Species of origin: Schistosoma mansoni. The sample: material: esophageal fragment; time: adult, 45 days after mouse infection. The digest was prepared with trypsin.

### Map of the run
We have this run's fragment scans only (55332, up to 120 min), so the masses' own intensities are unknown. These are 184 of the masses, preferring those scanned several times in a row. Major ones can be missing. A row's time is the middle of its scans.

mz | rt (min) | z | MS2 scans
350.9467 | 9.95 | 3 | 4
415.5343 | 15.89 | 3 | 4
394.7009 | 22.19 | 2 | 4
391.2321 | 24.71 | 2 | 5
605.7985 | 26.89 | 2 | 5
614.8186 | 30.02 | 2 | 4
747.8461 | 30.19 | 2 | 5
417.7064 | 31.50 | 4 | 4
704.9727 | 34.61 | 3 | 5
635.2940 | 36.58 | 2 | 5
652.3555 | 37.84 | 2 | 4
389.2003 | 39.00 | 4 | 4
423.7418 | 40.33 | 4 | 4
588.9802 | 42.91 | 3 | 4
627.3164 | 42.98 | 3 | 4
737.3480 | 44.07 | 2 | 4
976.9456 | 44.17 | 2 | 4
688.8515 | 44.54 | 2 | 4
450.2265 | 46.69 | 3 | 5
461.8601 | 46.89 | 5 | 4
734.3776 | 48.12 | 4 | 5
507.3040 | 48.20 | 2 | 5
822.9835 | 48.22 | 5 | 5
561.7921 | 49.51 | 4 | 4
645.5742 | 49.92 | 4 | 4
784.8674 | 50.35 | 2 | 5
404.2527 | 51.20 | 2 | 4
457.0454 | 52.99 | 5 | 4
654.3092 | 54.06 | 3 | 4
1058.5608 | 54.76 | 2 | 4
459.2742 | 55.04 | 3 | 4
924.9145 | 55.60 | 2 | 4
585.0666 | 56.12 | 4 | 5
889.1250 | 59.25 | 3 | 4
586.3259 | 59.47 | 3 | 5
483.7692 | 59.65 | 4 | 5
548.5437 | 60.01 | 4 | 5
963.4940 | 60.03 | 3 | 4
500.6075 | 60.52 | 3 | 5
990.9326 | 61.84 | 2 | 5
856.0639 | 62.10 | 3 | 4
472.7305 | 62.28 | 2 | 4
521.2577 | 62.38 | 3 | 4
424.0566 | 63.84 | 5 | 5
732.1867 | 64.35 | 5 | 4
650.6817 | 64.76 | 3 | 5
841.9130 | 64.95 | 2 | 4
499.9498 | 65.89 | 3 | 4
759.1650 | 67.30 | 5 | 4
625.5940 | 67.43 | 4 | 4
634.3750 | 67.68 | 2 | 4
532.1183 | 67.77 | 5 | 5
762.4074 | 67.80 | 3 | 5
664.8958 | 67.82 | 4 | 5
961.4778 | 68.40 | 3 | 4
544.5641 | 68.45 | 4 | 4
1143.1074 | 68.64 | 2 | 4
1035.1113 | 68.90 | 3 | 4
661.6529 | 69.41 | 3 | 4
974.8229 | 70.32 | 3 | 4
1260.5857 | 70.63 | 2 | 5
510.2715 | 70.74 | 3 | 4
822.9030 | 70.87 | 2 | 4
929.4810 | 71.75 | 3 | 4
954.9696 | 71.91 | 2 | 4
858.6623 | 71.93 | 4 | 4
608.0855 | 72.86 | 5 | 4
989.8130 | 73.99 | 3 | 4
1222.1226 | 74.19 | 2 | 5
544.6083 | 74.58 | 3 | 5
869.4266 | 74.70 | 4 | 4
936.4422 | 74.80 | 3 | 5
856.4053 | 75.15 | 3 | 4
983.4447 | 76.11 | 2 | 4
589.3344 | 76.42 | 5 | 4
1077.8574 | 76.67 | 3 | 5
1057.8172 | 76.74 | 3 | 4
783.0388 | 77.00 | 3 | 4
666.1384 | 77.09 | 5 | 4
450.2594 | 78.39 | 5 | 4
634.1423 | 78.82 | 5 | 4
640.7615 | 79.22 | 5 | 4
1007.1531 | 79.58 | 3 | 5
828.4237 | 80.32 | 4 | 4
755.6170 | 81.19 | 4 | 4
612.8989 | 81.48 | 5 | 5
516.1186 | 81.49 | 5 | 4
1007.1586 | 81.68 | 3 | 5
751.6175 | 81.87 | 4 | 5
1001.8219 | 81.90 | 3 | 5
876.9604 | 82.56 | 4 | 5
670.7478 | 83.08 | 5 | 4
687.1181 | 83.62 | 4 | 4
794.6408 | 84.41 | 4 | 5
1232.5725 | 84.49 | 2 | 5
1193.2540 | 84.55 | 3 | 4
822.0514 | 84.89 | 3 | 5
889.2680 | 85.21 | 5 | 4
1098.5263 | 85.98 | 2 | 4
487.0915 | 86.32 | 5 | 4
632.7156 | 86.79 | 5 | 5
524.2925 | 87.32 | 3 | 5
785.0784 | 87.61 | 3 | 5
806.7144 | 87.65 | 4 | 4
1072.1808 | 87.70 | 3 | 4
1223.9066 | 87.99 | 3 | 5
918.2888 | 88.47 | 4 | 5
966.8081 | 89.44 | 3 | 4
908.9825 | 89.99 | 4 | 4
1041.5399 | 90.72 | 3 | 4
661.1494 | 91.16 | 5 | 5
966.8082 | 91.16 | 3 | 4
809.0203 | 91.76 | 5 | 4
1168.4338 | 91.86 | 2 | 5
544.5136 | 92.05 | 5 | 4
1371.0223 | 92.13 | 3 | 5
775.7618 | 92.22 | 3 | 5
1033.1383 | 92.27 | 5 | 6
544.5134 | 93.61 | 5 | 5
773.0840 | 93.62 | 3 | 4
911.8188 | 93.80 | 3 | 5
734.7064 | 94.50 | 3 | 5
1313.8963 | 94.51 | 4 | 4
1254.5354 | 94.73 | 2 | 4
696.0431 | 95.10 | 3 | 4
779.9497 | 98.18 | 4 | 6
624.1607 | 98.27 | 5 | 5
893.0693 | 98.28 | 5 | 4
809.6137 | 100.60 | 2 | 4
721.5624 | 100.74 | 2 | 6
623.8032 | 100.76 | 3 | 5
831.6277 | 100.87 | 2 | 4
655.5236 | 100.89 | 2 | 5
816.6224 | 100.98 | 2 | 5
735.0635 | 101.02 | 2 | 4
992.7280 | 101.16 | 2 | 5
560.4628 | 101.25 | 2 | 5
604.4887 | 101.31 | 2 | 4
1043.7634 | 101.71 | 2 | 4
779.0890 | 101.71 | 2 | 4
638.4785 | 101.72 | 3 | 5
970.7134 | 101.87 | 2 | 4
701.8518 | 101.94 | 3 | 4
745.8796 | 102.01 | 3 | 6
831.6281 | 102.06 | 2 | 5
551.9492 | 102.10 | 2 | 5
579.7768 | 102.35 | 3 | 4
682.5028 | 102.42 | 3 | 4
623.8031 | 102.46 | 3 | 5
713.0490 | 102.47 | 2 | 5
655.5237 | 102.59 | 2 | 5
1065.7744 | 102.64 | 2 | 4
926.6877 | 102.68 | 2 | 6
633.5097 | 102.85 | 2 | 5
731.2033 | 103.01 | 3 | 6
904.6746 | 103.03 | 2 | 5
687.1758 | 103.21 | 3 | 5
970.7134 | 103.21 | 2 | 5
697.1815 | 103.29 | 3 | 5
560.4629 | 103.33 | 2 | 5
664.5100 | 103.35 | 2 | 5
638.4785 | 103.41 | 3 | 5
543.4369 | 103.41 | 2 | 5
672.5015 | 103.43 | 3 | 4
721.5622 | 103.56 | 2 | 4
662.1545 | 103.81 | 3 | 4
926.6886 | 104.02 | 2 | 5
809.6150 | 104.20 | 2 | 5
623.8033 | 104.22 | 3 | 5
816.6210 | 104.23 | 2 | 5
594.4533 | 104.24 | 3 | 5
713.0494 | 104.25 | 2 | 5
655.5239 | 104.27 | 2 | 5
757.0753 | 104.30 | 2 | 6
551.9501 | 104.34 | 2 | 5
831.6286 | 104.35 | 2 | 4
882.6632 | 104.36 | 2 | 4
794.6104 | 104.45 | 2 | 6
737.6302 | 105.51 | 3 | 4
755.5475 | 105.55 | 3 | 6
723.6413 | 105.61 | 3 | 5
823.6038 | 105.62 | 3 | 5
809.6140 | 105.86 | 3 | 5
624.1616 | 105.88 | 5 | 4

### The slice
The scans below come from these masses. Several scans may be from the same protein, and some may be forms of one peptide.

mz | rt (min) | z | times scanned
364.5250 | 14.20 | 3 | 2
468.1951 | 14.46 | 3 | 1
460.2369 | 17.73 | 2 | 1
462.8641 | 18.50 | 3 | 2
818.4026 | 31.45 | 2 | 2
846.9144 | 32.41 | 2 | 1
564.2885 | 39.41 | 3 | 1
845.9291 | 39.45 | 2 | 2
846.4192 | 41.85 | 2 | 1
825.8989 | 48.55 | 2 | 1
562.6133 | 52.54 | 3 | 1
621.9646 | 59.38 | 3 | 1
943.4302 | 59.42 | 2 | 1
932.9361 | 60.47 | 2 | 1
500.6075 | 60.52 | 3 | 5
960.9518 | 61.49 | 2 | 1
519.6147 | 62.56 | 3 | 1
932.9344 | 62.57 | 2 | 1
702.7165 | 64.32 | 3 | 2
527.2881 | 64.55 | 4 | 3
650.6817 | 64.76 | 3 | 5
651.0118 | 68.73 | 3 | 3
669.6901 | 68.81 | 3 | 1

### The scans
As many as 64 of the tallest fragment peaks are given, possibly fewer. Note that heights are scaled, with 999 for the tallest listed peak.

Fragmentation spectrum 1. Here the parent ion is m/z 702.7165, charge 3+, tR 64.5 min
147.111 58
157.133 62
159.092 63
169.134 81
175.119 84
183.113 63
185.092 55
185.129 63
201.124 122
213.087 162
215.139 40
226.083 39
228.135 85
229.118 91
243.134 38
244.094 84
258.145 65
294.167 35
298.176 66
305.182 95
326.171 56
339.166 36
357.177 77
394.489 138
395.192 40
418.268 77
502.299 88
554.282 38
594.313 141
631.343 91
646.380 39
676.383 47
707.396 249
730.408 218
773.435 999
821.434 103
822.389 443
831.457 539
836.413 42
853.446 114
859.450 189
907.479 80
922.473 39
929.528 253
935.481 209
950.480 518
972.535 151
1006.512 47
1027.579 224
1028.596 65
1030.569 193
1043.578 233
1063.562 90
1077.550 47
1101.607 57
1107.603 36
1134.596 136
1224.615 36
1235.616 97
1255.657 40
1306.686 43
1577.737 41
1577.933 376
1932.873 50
Explained peaks: 147.111 (y1 +K); 502.299 (y4 +NLQ); 631.343 (y5 +E); 730.408 (y6 +V); 859.450 (y7 +E); 972.535 (y8 +L); 1043.578 (y9 +A); 294.167 (b2 +RH); 594.313 (b5 +QTA); 707.396 (b6 +L); 821.434 (b7 +N); 950.480 (b8 +E); 1063.562 (b9 +L); 1134.596 (b10 +A); 258.145 (y2-NH3); 907.479 (b16-H2O++); 339.166 (int. LNE-H2O); 357.177 (int. LNE)
Hits:
1. RHQTALNELALEVENLQK (almost certain, 99%)

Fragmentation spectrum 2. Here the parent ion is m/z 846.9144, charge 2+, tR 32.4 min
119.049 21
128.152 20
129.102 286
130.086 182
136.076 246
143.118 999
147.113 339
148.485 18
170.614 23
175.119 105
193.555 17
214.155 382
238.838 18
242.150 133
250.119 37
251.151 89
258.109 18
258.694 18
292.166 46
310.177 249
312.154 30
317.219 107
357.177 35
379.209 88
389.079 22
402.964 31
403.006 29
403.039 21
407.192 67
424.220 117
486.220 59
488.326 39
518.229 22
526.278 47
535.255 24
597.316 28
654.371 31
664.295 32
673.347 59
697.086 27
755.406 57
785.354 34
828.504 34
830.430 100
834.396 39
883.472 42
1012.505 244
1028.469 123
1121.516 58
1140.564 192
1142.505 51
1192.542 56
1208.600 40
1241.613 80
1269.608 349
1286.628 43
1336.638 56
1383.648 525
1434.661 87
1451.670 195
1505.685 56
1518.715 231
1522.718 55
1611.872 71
Explained peaks: 147.113 (y1 +K); 310.177 (y2 +Y); 424.220 (y3 +N); 1451.670 (y11); 1522.718 (y12 +A); 242.150 (b2 +(cam)-LA); 357.177 (b3 +D); 486.220 (b4 +E); 755.406 (b6 +LR); 883.472 (b7 +Q); 1012.505 (b8 +E); 1140.564 (b9 +Q); 1269.608 (b10 +E); 1383.648 (b11 +N); 129.102 (y1-H2O); 130.086 (y1-NH3); 292.166 (y2-H2O); 407.192 (y3-NH3); 535.255 (y4-H2O); 664.295 (y5-NH3); 1434.661 (y11-NH3); 1505.685 (y12-NH3); 143.118 (a1); 214.155 (a2); 1241.613 (a10); 258.109 (int. QE); 136.076 (Y immonium)
Hits:
1. (cam)-LADELRQEQENYK (highly likely, 90%)

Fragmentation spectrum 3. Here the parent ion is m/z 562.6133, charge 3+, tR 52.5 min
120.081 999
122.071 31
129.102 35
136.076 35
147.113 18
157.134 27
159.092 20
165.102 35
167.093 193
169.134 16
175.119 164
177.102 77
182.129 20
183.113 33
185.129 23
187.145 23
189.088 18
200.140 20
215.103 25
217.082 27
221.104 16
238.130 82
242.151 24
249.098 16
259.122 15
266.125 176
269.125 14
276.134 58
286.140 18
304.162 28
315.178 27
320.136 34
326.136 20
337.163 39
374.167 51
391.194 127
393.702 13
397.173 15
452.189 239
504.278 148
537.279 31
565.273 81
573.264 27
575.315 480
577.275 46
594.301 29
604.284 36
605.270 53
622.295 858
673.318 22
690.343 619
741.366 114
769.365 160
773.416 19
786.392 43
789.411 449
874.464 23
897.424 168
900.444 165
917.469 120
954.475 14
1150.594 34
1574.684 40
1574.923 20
Explained peaks: 175.119 (y1 +R); 304.162 (y2 +E); 391.194 (y3 +S); 504.278 (y4 +L); 575.315 (y5 +A); 690.343 (y6 +D); 789.411 (y7 +V); 917.469 (y8 +Q); 266.125 (b2 +(cam)-HA); 337.163 (b3 +A); 452.189 (b4 +D); 565.273 (b5 +L); 622.295 (b6 +G); 769.365 (b7 +F); 897.424 (b8 +Q); 374.167 (y3-NH3); 673.318 (y6-NH3); 900.444 (y8-NH3); 604.284 (b6-H2O); 167.093 (a1); 238.130 (a2); 537.279 (a5); 594.301 (a6); 741.366 (a7); 157.134 (int. AL-CO); 185.129 (int. AL); 189.088 (int. SE-CO); 215.103 (int. VD); 217.082 (int. SE); 276.134 (int. FQ); 286.140 (int. DLG); 120.081 (F immonium)
Hits:
1. (cam)-HAADLGFQVDALSER (about even, 45%)
2. H(cam)AADLGFQVDALSER (less likely, 25%)
The doubt is over which residue is modified.

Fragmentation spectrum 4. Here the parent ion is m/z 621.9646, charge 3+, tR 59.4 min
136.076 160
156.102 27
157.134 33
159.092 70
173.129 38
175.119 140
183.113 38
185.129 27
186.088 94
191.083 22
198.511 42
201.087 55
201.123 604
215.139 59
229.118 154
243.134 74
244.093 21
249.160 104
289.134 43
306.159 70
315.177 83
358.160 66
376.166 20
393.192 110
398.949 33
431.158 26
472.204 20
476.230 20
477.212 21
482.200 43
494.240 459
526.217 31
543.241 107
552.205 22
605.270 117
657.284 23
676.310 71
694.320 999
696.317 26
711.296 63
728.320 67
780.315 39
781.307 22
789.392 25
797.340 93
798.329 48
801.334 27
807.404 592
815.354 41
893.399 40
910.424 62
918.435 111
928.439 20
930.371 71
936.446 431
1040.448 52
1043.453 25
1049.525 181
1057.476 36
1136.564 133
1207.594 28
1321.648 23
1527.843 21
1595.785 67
Explained peaks: 175.119 (y1 +R); 306.159 (y2 +M); 393.192 (y3 +S); 494.240 (y4 +T); 694.320 (y6 +AE); 807.404 (y7 +L); 936.446 (y8 +E); 1049.525 (y9 +L); 1136.564 (y10 +S); 1207.594 (y11 +A); 1321.648 (y12 +N); 229.118 (b2 +DL); 358.160 (b3 +E); 472.204 (b4 +N); 543.241 (b5 +A); 657.284 (b6 +N); 728.320 (b7 +A); 815.354 (b8 +S); 928.439 (b9 +L); 1057.476 (b10 +E); 289.134 (y2-NH3); 376.166 (y3-NH3); 476.230 (y4-H2O); 477.212 (y4-NH3); 605.270 (y5-H2O); 676.310 (y6-H2O); 789.392 (y7-H2O); 918.435 (y8-H2O); 526.217 (b5-NH3); 711.296 (b7-NH3); 797.340 (b8-H2O); 798.329 (b8-NH3); 910.424 (b9-H2O); 1040.448 (b10-NH3); 201.123 (a2); 157.134 (int. LA-CO); 185.129 (int. LA); 186.088 (int. NA); 201.087 (int. AE); 215.139 (int. LE-CO); 243.134 (int. LE); 244.093 (int. EN)
Hits:
1. DLENANASLELAETSMR (almost certain, 99%)

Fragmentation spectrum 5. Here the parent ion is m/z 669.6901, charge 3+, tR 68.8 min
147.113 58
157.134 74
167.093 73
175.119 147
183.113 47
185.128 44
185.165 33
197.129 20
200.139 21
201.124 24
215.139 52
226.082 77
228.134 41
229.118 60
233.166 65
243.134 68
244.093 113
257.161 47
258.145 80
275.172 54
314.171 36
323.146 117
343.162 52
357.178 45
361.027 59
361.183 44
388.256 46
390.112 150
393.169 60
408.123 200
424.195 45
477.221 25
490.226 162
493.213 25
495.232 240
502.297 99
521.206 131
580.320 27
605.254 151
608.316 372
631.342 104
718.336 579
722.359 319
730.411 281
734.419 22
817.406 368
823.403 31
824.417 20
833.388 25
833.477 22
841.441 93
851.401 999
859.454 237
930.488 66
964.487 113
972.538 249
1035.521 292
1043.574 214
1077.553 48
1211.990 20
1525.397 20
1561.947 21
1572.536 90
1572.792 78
Relative to scan 1, the neutral mass is about 99.08 Da lighter. Shared peaks include scan 1's y1, y4, y5, y6, y7, y8 and y9. Moved by the same mass: that scan's b5 to 495.232 (b4 here), b6 to 608.316 (b5 here), b7 to 722.359 (b6 here), b8 to 851.401 (b7 here), b9 to 964.487 (b8 here).
Explained peaks: 147.113 (y1 +K); 275.172 (y2 +Q); 388.256 (y3 +L); 502.297 (y4 +N); 631.342 (y5 +E); 730.411 (y6 +V); 859.454 (y7 +E); 972.538 (y8 +L); 1043.574 (y9 +A); 323.146 (b2 +(cam)-HQ); 424.195 (b3 +T); 495.232 (b4 +A); 608.316 (b5 +L); 722.359 (b6 +N); 851.401 (b7 +E); 964.487 (b8 +L); 1035.521 (b9 +A); 257.161 (y2-H2O); 258.145 (y2-NH3); 841.441 (y7-H2O); 477.221 (b4-H2O); 833.388 (b7-H2O); 167.093 (a1); 580.320 (a5); 823.403 (a7); 157.134 (int. AL-CO); 185.128 (int. AL); 200.139 (int. LN-CO); 201.124 (int. EV-CO); 215.139 (int. EL-CO); 226.082 (int. NE-H2O); 228.134 (int. LN); 229.118 (int. EV); 243.134 (int. EL); 244.093 (int. NE); 314.171 (int. ELA); 343.162 (int. VEN); 357.178 (int. LNE)
Hits:
1. (cam)-HQTALNELALEVENLQK (more likely than not, 65%)
2. H(cam)QTALNELALEVENLQK (less likely, 5%)
The doubt is over which residue is modified.

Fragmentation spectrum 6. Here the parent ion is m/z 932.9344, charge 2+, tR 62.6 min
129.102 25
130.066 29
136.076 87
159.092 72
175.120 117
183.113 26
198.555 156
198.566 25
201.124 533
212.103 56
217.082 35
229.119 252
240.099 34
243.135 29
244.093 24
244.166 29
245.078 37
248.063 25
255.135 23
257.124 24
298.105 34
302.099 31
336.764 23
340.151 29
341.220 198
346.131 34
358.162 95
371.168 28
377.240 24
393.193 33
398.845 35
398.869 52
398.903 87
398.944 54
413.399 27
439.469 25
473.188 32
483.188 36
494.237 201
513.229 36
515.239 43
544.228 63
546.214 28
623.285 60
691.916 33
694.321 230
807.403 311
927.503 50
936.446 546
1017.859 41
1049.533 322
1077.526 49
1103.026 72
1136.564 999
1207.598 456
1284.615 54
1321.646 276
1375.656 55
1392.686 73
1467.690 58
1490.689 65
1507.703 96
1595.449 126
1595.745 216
Relative to scan 4, this peptide measures about 0.98 Da heavier. Shared peaks include scan 4's y4, y6, y7, y8, y9, y10, y11 and y12. Shifted by that mass: that scan's b4 to 473.188, b5 to 544.228.
Explained peaks: 175.120 (y1 +R); 393.193 (y3 +SM); 494.237 (y4 +T); 623.285 (y5 +E); 694.321 (y6 +A); 807.403 (y7 +L); 936.446 (y8 +E); 1049.533 (y9 +L); 1136.564 (y10 +S); 1207.598 (y11 +A); 1321.646 (y12 +N); 1392.686 (y13 +A); 1507.703 (y14 +N(deam)); 229.119 (b2 +DL); 358.162 (b3 +E); 473.188 (b4 +N(deam)); 544.228 (b5 +A); 1375.656 (y13-NH3); 1490.689 (y14-NH3); 340.151 (b3-H2O); 201.124 (a2); 217.082 (int. EN(deam)-CO); 243.135 (int. LE); 245.078 (int. EN(deam)); 257.124 (int. ANA)
Hits:
1. DLEN(deam)ANASLELAETSMR (almost certain, 99%)

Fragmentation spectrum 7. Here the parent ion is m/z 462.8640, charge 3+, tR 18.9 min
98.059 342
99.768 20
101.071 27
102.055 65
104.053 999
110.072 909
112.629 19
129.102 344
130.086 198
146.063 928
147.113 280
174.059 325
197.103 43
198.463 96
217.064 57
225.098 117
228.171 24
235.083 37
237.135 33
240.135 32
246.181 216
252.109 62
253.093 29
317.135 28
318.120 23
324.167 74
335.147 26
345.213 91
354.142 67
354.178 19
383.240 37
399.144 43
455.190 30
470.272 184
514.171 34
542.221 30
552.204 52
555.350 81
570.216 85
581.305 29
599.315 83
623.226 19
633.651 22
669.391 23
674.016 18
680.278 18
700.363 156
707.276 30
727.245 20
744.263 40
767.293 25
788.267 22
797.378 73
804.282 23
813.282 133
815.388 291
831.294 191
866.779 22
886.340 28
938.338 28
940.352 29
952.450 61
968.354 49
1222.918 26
Explained peaks: 147.113 (y1 +K); 246.181 (y2 +V); 383.240 (y3 +H); 470.272 (y4 +S); 599.315 (y5 +E); 700.363 (y6 +T); 815.388 (y7 +D); 952.450 (y8 +H); 174.059 (b1 +(ac)-M); 788.267 (b6); 129.102 (y1-H2O); 130.086 (y1-NH3); 228.171 (y2-H2O); 581.305 (y5-H2O); 797.378 (y7-H2O); 623.226 (b5-CH4SO); 940.352 (b8-CH4SO); 146.063 (a1); 197.103 (int. SH-CO); 225.098 (int. SH); 237.135 (int. HV); 252.109 (int. NH); 253.093 (int. HD); 324.167 (int. SHV); 354.142 (int. HDT); 399.144 (int. M(ox)NH); 455.190 (int. TESH); 514.171 (int. M(ox)NHD); 102.055 (E immonium); 104.053 (M immonium); 110.072 (H immonium)
Hits:
1. (ac)-MM(ox)NHDTESHVK (highly likely, 90%)
2. (ac)-M(ox)MNHDTESHVK (less likely, 10%)
The doubt is over which residue is modified.

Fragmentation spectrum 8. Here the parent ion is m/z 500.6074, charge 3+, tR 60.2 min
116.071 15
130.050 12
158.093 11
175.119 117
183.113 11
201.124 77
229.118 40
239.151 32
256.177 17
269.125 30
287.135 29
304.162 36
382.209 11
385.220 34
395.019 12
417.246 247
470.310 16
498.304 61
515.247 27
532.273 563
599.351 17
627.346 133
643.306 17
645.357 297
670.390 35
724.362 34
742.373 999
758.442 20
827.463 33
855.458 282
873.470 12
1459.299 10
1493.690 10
Explained peaks: 175.119 (y1 +R); 304.162 (y2 +E); 417.246 (y3 +L); 532.273 (y4 +D); 645.357 (y5 +L); 758.442 (y6 +L); 873.470 (y7 +D); 256.177 (b2 +VR); 385.220 (b3 +E); 498.304 (b4 +L); 627.346 (b5 +E); 742.373 (b6 +D); 855.458 (b7 +L); 158.093 (y1-NH3); 287.135 (y2-NH3); 515.247 (y4-NH3); 239.151 (b2-NH3); 724.362 (b6-H2O); 470.310 (a4); 599.351 (a5); 827.463 (a7); 201.124 (int. DL-CO); 229.118 (int. DL)
Hits:
1. VRELEDLLDLER (almost certain, 99%)

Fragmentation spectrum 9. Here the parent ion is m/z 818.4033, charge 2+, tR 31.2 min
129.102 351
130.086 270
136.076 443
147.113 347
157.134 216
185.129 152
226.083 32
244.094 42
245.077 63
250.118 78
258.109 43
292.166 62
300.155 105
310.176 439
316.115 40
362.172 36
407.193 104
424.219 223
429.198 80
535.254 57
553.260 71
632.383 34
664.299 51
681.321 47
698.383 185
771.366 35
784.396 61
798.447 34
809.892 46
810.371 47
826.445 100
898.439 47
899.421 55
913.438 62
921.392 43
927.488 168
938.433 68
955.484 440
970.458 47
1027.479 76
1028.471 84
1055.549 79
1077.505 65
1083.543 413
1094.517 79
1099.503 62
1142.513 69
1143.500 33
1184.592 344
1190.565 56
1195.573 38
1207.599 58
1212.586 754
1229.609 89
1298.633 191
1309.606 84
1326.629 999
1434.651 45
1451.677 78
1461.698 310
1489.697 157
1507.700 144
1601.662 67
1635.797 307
Against scan 2, the neutral mass is about 57.02 Da lighter. Recurring here: that scan's y1, y2, y3 and y11. Shifted by that mass: scan 2's b2 to 185.129, b3 to 300.155, b4 to 429.198, b6 to 698.383, b7 to 826.445.
Explained peaks: 147.113 (y1 +K); 310.176 (y2 +Y); 424.219 (y3 +N); 553.260 (y4 +E); 681.321 (y5 +Q); 810.371 (y6 +E); 1094.517 (y8 +RQ); 1207.599 (y9 +L); 1451.677 (y11 +DE); 185.129 (b2 +LA); 300.155 (b3 +D); 429.198 (b4 +E); 698.383 (b6 +LR); 826.445 (b7 +Q); 955.484 (b8 +E); 1083.543 (b9 +Q); 1212.586 (b10 +E); 1326.629 (b11 +N); 1489.697 (b12 +Y); 129.102 (y1-H2O); 130.086 (y1-NH3); 292.166 (y2-H2O); 407.193 (y3-NH3); 535.254 (y4-H2O); 664.299 (y5-NH3); 921.392 (y7-NH3); 1077.505 (y8-NH3); 1434.651 (y11-NH3); 1309.606 (b11-NH3); 157.134 (a2); 798.447 (a7); 927.488 (a8); 1055.549 (a9); 1184.592 (a10); 1298.633 (a11); 1461.698 (a12); 809.892 (precursor-NH3++); 1635.797 (precursor); 226.083 (int. EN-H2O); 244.094 (int. EN); 245.077 (int. DE); 258.109 (int. QE); 316.115 (int. ADE); 136.076 (Y immonium)
Hits:
1. LADELRQEQENYK (almost certain, 99%)

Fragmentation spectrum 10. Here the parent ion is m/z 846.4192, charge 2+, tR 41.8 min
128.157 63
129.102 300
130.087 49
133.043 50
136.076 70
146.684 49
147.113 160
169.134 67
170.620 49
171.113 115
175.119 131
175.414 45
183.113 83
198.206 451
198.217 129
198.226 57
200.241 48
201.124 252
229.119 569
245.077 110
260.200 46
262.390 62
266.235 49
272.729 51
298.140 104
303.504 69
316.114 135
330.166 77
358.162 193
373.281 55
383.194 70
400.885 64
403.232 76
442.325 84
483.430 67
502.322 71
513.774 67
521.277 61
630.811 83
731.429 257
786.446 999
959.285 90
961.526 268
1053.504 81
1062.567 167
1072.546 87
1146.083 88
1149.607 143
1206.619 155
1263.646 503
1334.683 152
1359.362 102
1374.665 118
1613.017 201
Explained peaks: 147.113 (y1 +K); 260.200 (y2 +L); 373.281 (y3 +L); 502.322 (y4 +E); 731.429 (y6 +TQ); 961.526 (y8 +TQ(deam)); 1062.567 (y9 +T); 1149.607 (y10 +S); 1206.619 (y11 +G); 1263.646 (y12 +G); 1334.683 (y13 +A); 229.119 (b2 +LD); 358.162 (b3 +E); 129.102 (y1-H2O); 130.087 (y1-NH3); 201.124 (a2); 330.166 (a3); 245.077 (int. DE); 316.114 (int. DEA)
Hits:
1. LDEAGGSTTQ(deam)TQELLK (highly likely, 95%)

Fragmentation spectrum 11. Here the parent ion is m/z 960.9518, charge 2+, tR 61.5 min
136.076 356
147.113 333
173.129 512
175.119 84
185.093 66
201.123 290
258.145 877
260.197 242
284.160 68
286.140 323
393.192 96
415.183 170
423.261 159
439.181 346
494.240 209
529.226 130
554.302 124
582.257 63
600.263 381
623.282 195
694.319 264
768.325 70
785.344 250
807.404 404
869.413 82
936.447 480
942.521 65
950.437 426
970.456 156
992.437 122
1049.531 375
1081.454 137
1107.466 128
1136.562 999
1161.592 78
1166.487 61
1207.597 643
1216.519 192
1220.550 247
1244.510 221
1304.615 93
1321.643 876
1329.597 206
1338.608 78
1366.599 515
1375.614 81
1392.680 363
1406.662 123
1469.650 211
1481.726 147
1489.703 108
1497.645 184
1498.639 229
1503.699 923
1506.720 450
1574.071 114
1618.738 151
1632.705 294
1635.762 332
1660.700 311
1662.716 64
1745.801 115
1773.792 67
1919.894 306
Against scan 4, the neutral mass is about 57.02 Da heavier. Shared peaks include scan 4's y4, y6, y7, y8, y9, y10, y11 and y12. Shifted by that mass: that scan's b2 to 286.140, b3 to 415.183, b4 to 529.226, b5 to 600.263, b7 to 785.344.
Explained peaks: 175.119 (y1 +R); 393.192 (y3 +SM); 494.240 (y4 +T); 623.282 (y5 +E); 694.319 (y6 +A); 807.404 (y7 +L); 936.447 (y8 +E); 1049.531 (y9 +L); 1136.562 (y10 +S); 1207.597 (y11 +A); 1321.643 (y12 +N); 1392.680 (y13 +A); 1506.720 (y14 +N); 1635.762 (y15 +E); 286.140 (b2 +(cam)-DL); 415.183 (b3 +E); 529.226 (b4 +N); 600.263 (b5 +A); 785.344 (b7 +NA); 1304.615 (y12-NH3); 1489.703 (y14-NH3); 1618.738 (y15-NH3); 582.257 (b5-H2O); 258.145 (a2); 173.129 (int. SL-CO); 201.123 (int. SL)
Hits:
1. (cam)-DLENANASLELAETSMR (more likely than not, 70%)

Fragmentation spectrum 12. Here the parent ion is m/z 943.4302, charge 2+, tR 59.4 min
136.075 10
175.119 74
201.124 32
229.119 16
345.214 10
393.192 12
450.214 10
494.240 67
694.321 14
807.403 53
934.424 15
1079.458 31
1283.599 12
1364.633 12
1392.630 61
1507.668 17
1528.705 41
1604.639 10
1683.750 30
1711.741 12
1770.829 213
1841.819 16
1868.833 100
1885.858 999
Explained peaks: 175.119 (y1 +R); 393.192 (y3 +SM); 494.240 (y4 +T); 694.321 (y6 +AE); 807.403 (y7 +L); 1770.829 (y16); 229.119 (b2 +DL); 1079.458 (b10); 1392.630 (b13 +LAE); 1711.741 (b16 +TSM); 201.124 (a2); 1364.633 (a13); 1683.750 (a16); 934.424 (precursor-H2O++); 1885.858 (precursor)
Hits:
1. DLENANASLELAETSMR, carrying a sodium ion in place of a proton (+21.982 Da) at an undetermined site (about even, 40%)

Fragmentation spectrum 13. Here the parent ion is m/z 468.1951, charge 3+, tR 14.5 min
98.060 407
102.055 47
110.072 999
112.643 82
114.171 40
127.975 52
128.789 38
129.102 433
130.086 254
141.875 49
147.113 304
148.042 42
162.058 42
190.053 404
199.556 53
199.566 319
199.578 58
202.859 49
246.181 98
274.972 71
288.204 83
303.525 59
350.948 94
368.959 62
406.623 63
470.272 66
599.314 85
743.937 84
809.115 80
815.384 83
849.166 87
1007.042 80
Compared with scan 7, this peptide measures about 15.99 Da heavier. Recurring here: scan 7's y1, y2, y4, y5 and y7. Moved by the same mass: that scan's b1 to 190.053.
Explained peaks: 147.113 (y1 +K); 246.181 (y2 +V); 470.272 (y4 +SH); 599.314 (y5 +E); 815.384 (y7 +DT); 190.053 (b1 +(ac)-M(ox)); 129.102 (y1-H2O); 130.086 (y1-NH3); 162.058 (a1); 102.055 (E immonium); 110.072 (H immonium)
Hits:
1. (ac)-M(ox)M(ox)NHDTESHVK (almost certain, 99%)

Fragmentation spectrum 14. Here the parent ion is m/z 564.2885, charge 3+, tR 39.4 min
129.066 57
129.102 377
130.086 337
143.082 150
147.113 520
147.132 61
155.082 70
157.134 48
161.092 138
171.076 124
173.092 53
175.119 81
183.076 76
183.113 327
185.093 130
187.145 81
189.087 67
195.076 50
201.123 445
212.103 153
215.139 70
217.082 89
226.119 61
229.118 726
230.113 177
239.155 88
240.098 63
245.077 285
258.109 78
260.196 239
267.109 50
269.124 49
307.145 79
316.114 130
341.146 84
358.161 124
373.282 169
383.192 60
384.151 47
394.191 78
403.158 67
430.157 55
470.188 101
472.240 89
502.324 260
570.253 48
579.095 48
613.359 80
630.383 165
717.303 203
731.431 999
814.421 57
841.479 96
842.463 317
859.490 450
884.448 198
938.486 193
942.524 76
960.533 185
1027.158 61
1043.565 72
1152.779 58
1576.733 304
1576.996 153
Against scan 10, the neutral mass is about 0.98 Da lighter. Recurring here: scan 10's b2, b3, y1, y2, y3, y4 and y6. Moved by the same mass: that scan's y8 to 960.533.
Explained peaks: 147.113 (y1 +K); 260.196 (y2 +L); 373.282 (y3 +L); 187.145 (y3++); 502.324 (y4 +E); 630.383 (y5 +Q); 731.431 (y6 +T); 859.490 (y7 +Q); 960.533 (y8 +T); 229.118 (b2 +LD); 358.161 (b3 +E); 129.102 (y1-H2O); 130.086 (y1-NH3); 613.359 (y5-NH3); 841.479 (y7-H2O); 842.463 (y7-NH3); 942.524 (y8-H2O); 1043.565 (y9-H2O); 201.123 (a2); 129.066 (int. AG); 161.092 (int. ST-CO); 171.076 (int. ST-H2O); 189.087 (int. ST); 212.103 (int. TQ-H2O); 217.082 (int. DE-CO); 230.113 (int. TQ); 240.098 (int. QE-H2O); 245.077 (int. DE); 258.109 (int. QE); 316.114 (int. DEA); 472.240 (int. TQEL)
Hits:
1. LDEAGGSTTQTQELLK (almost certain, 99%)

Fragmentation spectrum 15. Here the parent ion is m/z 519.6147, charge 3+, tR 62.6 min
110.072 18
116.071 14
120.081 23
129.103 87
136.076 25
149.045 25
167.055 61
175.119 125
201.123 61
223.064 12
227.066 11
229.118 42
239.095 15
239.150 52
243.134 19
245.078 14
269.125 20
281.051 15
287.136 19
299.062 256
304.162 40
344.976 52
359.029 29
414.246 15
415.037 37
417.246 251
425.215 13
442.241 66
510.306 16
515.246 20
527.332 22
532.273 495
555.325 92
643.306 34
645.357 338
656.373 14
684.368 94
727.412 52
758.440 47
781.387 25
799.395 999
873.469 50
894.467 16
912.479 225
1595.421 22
Against scan 8, the neutral mass is about 57.02 Da heavier. The peaks in common include that scan's y1, y2, y3, y4, y5, y6 and y7. Shifted by that mass: scan 8's b3 to 442.241, b4 to 555.325, b5 to 684.368, b6 to 799.395, b7 to 912.479.
Explained peaks: 175.119 (y1 +R); 304.162 (y2 +E); 417.246 (y3 +L); 532.273 (y4 +D); 645.357 (y5 +L); 758.440 (y6 +L); 873.469 (y7 +D); 442.241 (b3 +(cam)-VRE); 555.325 (b4 +L); 684.368 (b5 +E); 799.395 (b6 +D); 912.479 (b7 +L); 287.136 (y2-NH3); 515.246 (y4-NH3); 425.215 (b3-NH3); 781.387 (b6-H2O); 894.467 (b7-H2O); 129.103 (a1); 414.246 (a3); 527.332 (a4); 656.373 (a5); 201.123 (int. DL-CO); 227.066 (int. ED-H2O); 229.118 (int. DL); 243.134 (int. EL); 245.078 (int. ED)
Hits:
1. (cam)-VRELEDLLDLER (more likely than not, 70%)

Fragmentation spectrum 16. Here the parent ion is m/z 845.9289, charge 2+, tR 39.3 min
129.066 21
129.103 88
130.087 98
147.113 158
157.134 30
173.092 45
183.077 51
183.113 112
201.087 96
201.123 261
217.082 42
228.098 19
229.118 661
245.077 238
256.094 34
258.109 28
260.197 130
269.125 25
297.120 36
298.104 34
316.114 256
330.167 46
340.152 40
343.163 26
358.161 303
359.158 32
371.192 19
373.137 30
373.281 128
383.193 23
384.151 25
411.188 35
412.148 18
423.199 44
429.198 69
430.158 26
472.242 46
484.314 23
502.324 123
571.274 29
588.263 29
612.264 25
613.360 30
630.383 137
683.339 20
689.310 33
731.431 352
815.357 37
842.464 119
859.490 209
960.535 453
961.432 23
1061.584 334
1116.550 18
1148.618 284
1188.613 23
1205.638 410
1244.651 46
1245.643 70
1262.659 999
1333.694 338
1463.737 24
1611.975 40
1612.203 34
Same neutral mass as scan 14, in a different charge state and at about the same time. Shared peaks include that scan's y1, y2, y3, y4, y5, y6, y7 and y8.
Explained peaks: 147.113 (y1 +K); 260.197 (y2 +L); 373.281 (y3 +L); 502.324 (y4 +E); 630.383 (y5 +Q); 731.431 (y6 +T); 859.490 (y7 +Q); 960.535 (y8 +T); 1061.584 (y9 +T); 1148.618 (y10 +S); 1205.638 (y11 +G); 1262.659 (y12 +G); 1333.694 (y13 +A); 229.118 (b2 +LD); 358.161 (b3 +E); 429.198 (b4 +A); 129.103 (y1-H2O); 130.087 (y1-NH3); 484.314 (y4-H2O); 613.360 (y5-NH3); 842.464 (y7-NH3); 1188.613 (y11-NH3); 1244.651 (y12-H2O); 1245.643 (y12-NH3); 340.152 (b3-H2O); 411.188 (b4-H2O); 612.264 (b7-H2O); 201.123 (a2); 330.167 (a3); 129.066 (int. AG); 173.092 (int. EA-CO); 183.077 (int. EA-H2O); 201.087 (int. EA); 217.082 (int. DE-CO); 245.077 (int. DE); 258.109 (int. QE); 298.104 (int. DEA-H2O); 316.114 (int. DEA); 359.158 (int. TQE); 371.192 (int. QEL); 373.137 (int. DEAG); 472.242 (int. TQEL)
Hits:
1. LDEAGGSTTQTQELLK (almost certain, 99%)

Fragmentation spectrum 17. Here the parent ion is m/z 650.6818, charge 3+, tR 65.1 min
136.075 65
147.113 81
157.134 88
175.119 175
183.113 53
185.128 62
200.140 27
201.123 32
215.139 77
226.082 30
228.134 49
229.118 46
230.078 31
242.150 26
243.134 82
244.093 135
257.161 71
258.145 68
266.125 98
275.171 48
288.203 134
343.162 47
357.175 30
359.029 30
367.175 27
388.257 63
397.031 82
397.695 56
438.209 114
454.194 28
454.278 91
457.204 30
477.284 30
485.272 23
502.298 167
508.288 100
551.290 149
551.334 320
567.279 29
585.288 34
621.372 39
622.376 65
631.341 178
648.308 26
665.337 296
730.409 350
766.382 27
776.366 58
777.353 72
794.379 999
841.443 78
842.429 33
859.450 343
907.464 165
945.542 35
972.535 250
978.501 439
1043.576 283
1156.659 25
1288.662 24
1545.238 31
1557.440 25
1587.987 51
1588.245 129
Compared with scan 1, the neutral mass is about 156.10 Da lighter. The peaks in common include that scan's y1, y4, y5, y6, y7, y8 and y9. Shifted by that mass: that scan's b5 to 438.209 (b4 here), b6 to 551.290 (b5 here), b7 to 665.337 (b6 here), b8 to 794.379 (b7 here), b9 to 907.464 (b8 here).
Explained peaks: 147.113 (y1 +K); 275.171 (y2 +Q); 388.257 (y3 +L); 502.298 (y4 +N); 631.341 (y5 +E); 730.409 (y6 +V); 859.450 (y7 +E); 972.535 (y8 +L); 1043.576 (y9 +A); 1156.659 (y10 +L); 266.125 (b2 +HQ); 367.175 (b3 +T); 438.209 (b4 +A); 551.290 (b5 +L); 665.337 (b6 +N); 794.379 (b7 +E); 397.695 (b7++); 907.464 (b8 +L); 978.501 (b9 +A); 257.161 (y2-H2O); 258.145 (y2-NH3); 485.272 (y4-NH3); 841.443 (y7-H2O); 842.429 (y7-NH3); 648.308 (b6-NH3); 776.366 (b7-H2O); 777.353 (b7-NH3); 766.382 (a7); 157.134 (int. AL-CO); 185.128 (int. AL); 200.140 (int. LN-CO); 201.123 (int. EV-CO); 215.139 (int. EL-CO); 226.082 (int. NE-H2O); 228.134 (int. LN); 229.118 (int. EV); 242.150 (int. LQ); 243.134 (int. EL); 244.093 (int. NE); 343.162 (int. VEN); 357.175 (int. LNE)
Hits:
1. HQTALNELALEVENLQK (almost certain, 99%)

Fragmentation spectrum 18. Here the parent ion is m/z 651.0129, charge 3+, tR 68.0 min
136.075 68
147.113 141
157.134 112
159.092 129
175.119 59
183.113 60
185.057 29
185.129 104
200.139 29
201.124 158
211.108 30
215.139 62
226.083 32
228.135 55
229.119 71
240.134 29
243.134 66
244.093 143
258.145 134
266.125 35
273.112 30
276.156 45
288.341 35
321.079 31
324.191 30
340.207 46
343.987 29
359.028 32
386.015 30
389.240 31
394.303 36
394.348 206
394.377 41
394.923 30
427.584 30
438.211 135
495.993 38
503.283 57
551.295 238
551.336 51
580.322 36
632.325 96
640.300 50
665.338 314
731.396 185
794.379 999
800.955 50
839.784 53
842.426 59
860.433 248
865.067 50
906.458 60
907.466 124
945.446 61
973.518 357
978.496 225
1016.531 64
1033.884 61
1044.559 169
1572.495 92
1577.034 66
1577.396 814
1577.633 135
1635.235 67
Relative to scan 17, the neutral mass is about 0.99 Da heavier. Recurring here: that scan's b2, b4, b5, b6, b7, b8, b9 and y1. Shifted by that mass: that scan's y3 to 389.240, y4 to 503.283, y5 to 632.325, y6 to 731.396, y7 to 860.433.
Explained peaks: 147.113 (y1 +K); 276.156 (y2 +Q(deam)); 389.240 (y3 +L); 503.283 (y4 +N); 632.325 (y5 +E); 731.396 (y6 +V); 860.433 (y7 +E); 973.518 (y8 +L); 1044.559 (y9 +A); 266.125 (b2 +HQ); 438.211 (b4 +TA); 551.295 (b5 +L); 665.338 (b6 +N); 794.379 (b7 +E); 907.466 (b8 +L); 978.496 (b9 +A); 258.145 (y2-H2O); 842.426 (y7-H2O); 157.134 (int. AL-CO); 185.129 (int. AL); 200.139 (int. LN-CO); 201.124 (int. EV-CO); 211.108 (int. EV-H2O); 215.139 (int. EL-CO); 226.083 (int. NE-H2O); 228.135 (int. LN); 229.119 (int. EV); 243.134 (int. EL); 244.093 (int. NE)
Hits:
1. HQTALNELALEVENLQ(deam)K (almost certain, 98%)

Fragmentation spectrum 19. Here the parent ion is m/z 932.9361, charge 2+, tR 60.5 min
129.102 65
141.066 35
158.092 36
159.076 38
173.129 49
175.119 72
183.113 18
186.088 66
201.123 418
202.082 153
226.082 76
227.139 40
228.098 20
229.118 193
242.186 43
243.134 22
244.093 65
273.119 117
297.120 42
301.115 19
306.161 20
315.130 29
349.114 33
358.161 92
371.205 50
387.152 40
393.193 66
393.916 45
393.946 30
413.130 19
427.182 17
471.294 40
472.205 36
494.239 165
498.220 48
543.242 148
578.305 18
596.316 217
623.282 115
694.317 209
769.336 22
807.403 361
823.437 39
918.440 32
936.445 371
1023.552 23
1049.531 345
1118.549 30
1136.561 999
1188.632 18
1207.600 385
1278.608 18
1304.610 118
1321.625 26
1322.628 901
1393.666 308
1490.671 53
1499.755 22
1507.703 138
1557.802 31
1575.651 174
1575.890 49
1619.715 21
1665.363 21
The same precursor as scan 6, but 2 min earlier. A modification may sit on another residue here, which would move the fragments between the two sites. Shared peaks include that scan's y5, y6, y7, y8, y9, y10, y11 and y14.
Explained peaks: 175.119 (y1 +R); 306.161 (y2 +M); 393.193 (y3 +S); 494.239 (y4 +T); 623.282 (y5 +E); 694.317 (y6 +A); 807.403 (y7 +L); 936.445 (y8 +E); 1049.531 (y9 +L); 1136.561 (y10 +S); 1207.600 (y11 +A); 1322.628 (y12 +N(deam)); 1393.666 (y13 +A); 1507.703 (y14 +N); 229.118 (b2 +DL); 358.161 (b3 +E); 472.205 (b4 +N); 543.242 (b5 +A); 158.092 (y1-NH3); 918.440 (y8-H2O); 1118.549 (y10-H2O); 1304.610 (y12-H2O); 1490.671 (y14-NH3); 1619.715 (y15-NH3); 201.123 (a2); 141.066 (int. AS-H2O); 159.076 (int. AS); 186.088 (int. NA); 226.082 (int. EN-H2O); 243.134 (int. LE); 244.093 (int. EN); 297.120 (int. ENA-H2O); 301.115 (int. NAN(deam)); 315.130 (int. ENA)
Hits:
1. DLENAN(deam)ASLELAETSMR (almost certain, 99%)

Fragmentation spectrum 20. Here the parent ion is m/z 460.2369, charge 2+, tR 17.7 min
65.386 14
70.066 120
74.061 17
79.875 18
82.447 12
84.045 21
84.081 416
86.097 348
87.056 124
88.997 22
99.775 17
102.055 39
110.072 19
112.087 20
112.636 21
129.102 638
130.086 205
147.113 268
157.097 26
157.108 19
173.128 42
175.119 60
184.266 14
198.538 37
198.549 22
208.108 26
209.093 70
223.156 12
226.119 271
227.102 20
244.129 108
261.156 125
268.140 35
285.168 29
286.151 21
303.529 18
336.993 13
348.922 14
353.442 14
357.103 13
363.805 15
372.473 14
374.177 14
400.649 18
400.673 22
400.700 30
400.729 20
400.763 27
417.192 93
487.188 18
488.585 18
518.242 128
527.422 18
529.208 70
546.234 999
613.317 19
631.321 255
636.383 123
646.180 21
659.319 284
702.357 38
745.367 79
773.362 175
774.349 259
Explained peaks: 147.113 (y1 +K); 261.156 (y2 +N); 286.151 (b2 +RE); 417.192 (b3 +M); 546.234 (b4 +E); 659.319 (b5 +I); 773.362 (b6 +N); 129.102 (y1-H2O); 130.086 (y1-NH3); 244.129 (y2-NH3); 268.140 (b2-H2O); 529.208 (b4-NH3); 518.242 (a4); 631.321 (a5); 745.367 (a6); 374.177 (int. MEI); 84.045 (E-H2O immonium); 84.081 (K-NH3 immonium); 86.097 (L/I immonium); 87.056 (N immonium); 102.055 (E immonium); 112.087 (R-NH3 immonium)
Hits:
1. REMEINK (almost certain, 98%)

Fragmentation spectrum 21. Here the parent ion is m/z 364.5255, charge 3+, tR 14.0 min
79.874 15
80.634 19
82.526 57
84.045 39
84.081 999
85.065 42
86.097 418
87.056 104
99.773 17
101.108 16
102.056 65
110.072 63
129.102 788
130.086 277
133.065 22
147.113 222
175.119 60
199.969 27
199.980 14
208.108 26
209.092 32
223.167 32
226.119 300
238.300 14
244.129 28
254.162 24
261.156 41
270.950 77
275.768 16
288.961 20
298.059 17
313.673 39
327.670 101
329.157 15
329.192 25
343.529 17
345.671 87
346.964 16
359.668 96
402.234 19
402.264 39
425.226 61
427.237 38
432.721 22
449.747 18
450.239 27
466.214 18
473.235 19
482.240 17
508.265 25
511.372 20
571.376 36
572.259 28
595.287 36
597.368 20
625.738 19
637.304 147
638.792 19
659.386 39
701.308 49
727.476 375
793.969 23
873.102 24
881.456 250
Explained peaks: 147.113 (y1 +K); 261.156 (y2 +N); 359.668 (b5++); 473.235 (b7++ +IN); 129.102 (y1-H2O); 130.086 (y1-NH3); 244.129 (y2-NH3); 425.226 (b3-NH3); 572.259 (b4-NH3); 701.308 (b5-NH3); 881.456 (b7-CH4SO); 84.045 (E-H2O immonium); 84.081 (K-NH3 immonium); 86.097 (L/I immonium); 87.056 (N immonium); 101.108 (K immonium); 102.056 (E immonium)
Hits:
1. RREM(ox)EINK (more likely than not, 65%)

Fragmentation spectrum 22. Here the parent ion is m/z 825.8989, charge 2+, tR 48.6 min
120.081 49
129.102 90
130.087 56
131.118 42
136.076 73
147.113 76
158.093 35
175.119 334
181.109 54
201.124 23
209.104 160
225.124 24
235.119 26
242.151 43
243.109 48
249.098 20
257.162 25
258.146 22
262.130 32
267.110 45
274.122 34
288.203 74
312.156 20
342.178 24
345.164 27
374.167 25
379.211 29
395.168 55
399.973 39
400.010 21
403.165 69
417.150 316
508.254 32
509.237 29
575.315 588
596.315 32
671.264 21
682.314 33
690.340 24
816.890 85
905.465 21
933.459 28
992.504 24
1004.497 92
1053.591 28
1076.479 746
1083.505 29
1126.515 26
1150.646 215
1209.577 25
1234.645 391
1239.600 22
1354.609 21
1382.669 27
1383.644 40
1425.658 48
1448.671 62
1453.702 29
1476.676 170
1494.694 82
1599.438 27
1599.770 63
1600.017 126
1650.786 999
Explained peaks: 175.119 (y1 +R); 575.315 (y5); 690.340 (y6 +D); 1234.645 (y11); 209.104 (b2 +HA); 417.150 (b4 +AD(na)); 1076.479 (b10); 1476.676 (b14); 158.093 (y1-NH3); 374.167 (y3-NH3); 1425.658 (y13-NH3); 262.130 (b3-H2O); 181.109 (a2); 1448.671 (a14); 816.890 (precursor-H2O++); 1650.786 (precursor); 201.124 (int. LS); 120.081 (F immonium)
Hits:
1. HAADLGFQVDALSER + a sodium ion in place of a proton (+21.982 Da) (site open) (about even, 40%)

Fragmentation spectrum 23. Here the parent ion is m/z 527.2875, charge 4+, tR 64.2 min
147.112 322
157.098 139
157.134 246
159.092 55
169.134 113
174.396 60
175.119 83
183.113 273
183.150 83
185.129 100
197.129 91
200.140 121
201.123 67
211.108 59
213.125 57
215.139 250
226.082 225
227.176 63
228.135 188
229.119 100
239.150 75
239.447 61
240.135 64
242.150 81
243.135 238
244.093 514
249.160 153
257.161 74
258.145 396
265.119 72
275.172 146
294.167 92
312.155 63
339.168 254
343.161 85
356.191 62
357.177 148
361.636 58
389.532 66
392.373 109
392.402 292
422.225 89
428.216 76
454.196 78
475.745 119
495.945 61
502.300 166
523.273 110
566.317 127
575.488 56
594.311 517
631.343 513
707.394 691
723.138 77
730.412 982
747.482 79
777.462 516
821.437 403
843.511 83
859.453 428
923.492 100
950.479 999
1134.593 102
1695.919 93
Same neutral mass as scan 1, in a different charge state and at about the same time. Shared peaks include that scan's b7, b8, b10, y1, y4, y5, y6 and y7.
Explained peaks: 147.112 (y1 +K); 275.172 (y2 +Q); 502.300 (y4 +NL); 631.343 (y5 +E); 730.412 (y6 +V); 859.453 (y7 +E); 294.167 (b2 +RH); 422.225 (b3 +Q); 523.273 (b4 +T); 594.311 (b5 +A); 707.394 (b6 +L); 821.437 (b7 +N); 950.479 (b8 +E); 475.745 (b8++); 1134.593 (b10 +LA); 257.161 (y2-H2O); 258.145 (y2-NH3); 566.317 (a5); 157.134 (int. AL-CO); 185.129 (int. AL); 200.140 (int. LN-CO); 201.123 (int. EV-CO); 211.108 (int. EV-H2O); 215.139 (int. EL-CO); 226.082 (int. NE-H2O); 228.135 (int. LN); 229.119 (int. EV); 242.150 (int. LQ); 243.135 (int. EL); 244.093 (int. NE); 339.168 (int. LNE-H2O); 343.161 (int. VEN); 356.191 (int. NLQ); 357.177 (int. LNE); 428.216 (int. ALNE)
Hits:
1. RHQTALNELALEVENLQK (almost certain, 99%)

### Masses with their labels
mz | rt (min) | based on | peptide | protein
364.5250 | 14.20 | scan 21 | RREM(ox)EINK (uncertain) | Paramyosin (P06198), if the peptide is right
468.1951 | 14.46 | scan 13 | (ac)-M(ox)M(ox)NHDTESHVK | Paramyosin (P06198)
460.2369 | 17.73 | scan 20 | REMEINK | Paramyosin (P06198)
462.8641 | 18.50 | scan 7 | (ac)-MM(ox)NHDTESHVK (site uncertain) | Paramyosin (P06198)
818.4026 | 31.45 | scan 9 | LADELRQEQENYK | a variant or close relative of Paramyosin (P06198)
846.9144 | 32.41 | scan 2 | (cam)-LADELRQEQENYK | a variant or close relative of Paramyosin (P06198)
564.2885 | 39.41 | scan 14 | LDEAGGSTTQTQELLK | Paramyosin (P06198)
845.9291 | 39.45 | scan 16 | LDEAGGSTTQTQELLK | Paramyosin (P06198)
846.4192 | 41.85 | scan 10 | LDEAGGSTTQ(deam)TQELLK | Paramyosin (P06198)
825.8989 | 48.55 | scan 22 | HAADLGFQVDALSER with a sodium ion in place of a proton (+21.982 Da) (unlocalised) (only a guess) | Paramyosin (P06198), if the peptide is right
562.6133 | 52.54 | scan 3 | (cam)-HAADLGFQVDALSER (only a guess) | Paramyosin (P06198), if the peptide is right
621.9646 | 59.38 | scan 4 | DLENANASLELAETSMR | Paramyosin (P06198)
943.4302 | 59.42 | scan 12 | DLENANASLELAETSMR plus a sodium ion in place of a proton (+21.982 Da), site not determined (only a guess) | Paramyosin (P06198), if the peptide is right
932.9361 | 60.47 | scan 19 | DLENAN(deam)ASLELAETSMR | Paramyosin (P06198)
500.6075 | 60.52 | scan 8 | VRELEDLLDLER | Paramyosin (P06198)
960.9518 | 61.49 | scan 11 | (cam)-DLENANASLELAETSMR (uncertain) | Paramyosin (P06198), if the peptide is right
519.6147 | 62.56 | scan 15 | (cam)-VRELEDLLDLER (uncertain) | Paramyosin (P06198), if the peptide is right
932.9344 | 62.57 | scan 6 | DLEN(deam)ANASLELAETSMR | Paramyosin (P06198)
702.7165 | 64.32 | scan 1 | RHQTALNELALEVENLQK | Paramyosin (P06198)
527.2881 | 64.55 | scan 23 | RHQTALNELALEVENLQK | Paramyosin (P06198)
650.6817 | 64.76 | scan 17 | HQTALNELALEVENLQK | Paramyosin (P06198)
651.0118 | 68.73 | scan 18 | HQTALNELALEVENLQ(deam)K | Paramyosin (P06198)
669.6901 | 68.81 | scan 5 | (cam)-HQTALNELALEVENLQK (uncertain) | Paramyosin (P06198), if the peptide is right

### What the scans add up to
- Scans 1, 2, 4, 6, 7, 8, 9, 10, 13, 14, 16, 17, 18, 19, 20 and 23: 8 peptides of Paramyosin (P06198) or of its close relatives. Scans 3, 5, 11, 12, 15, 21 and 22 may belong here too.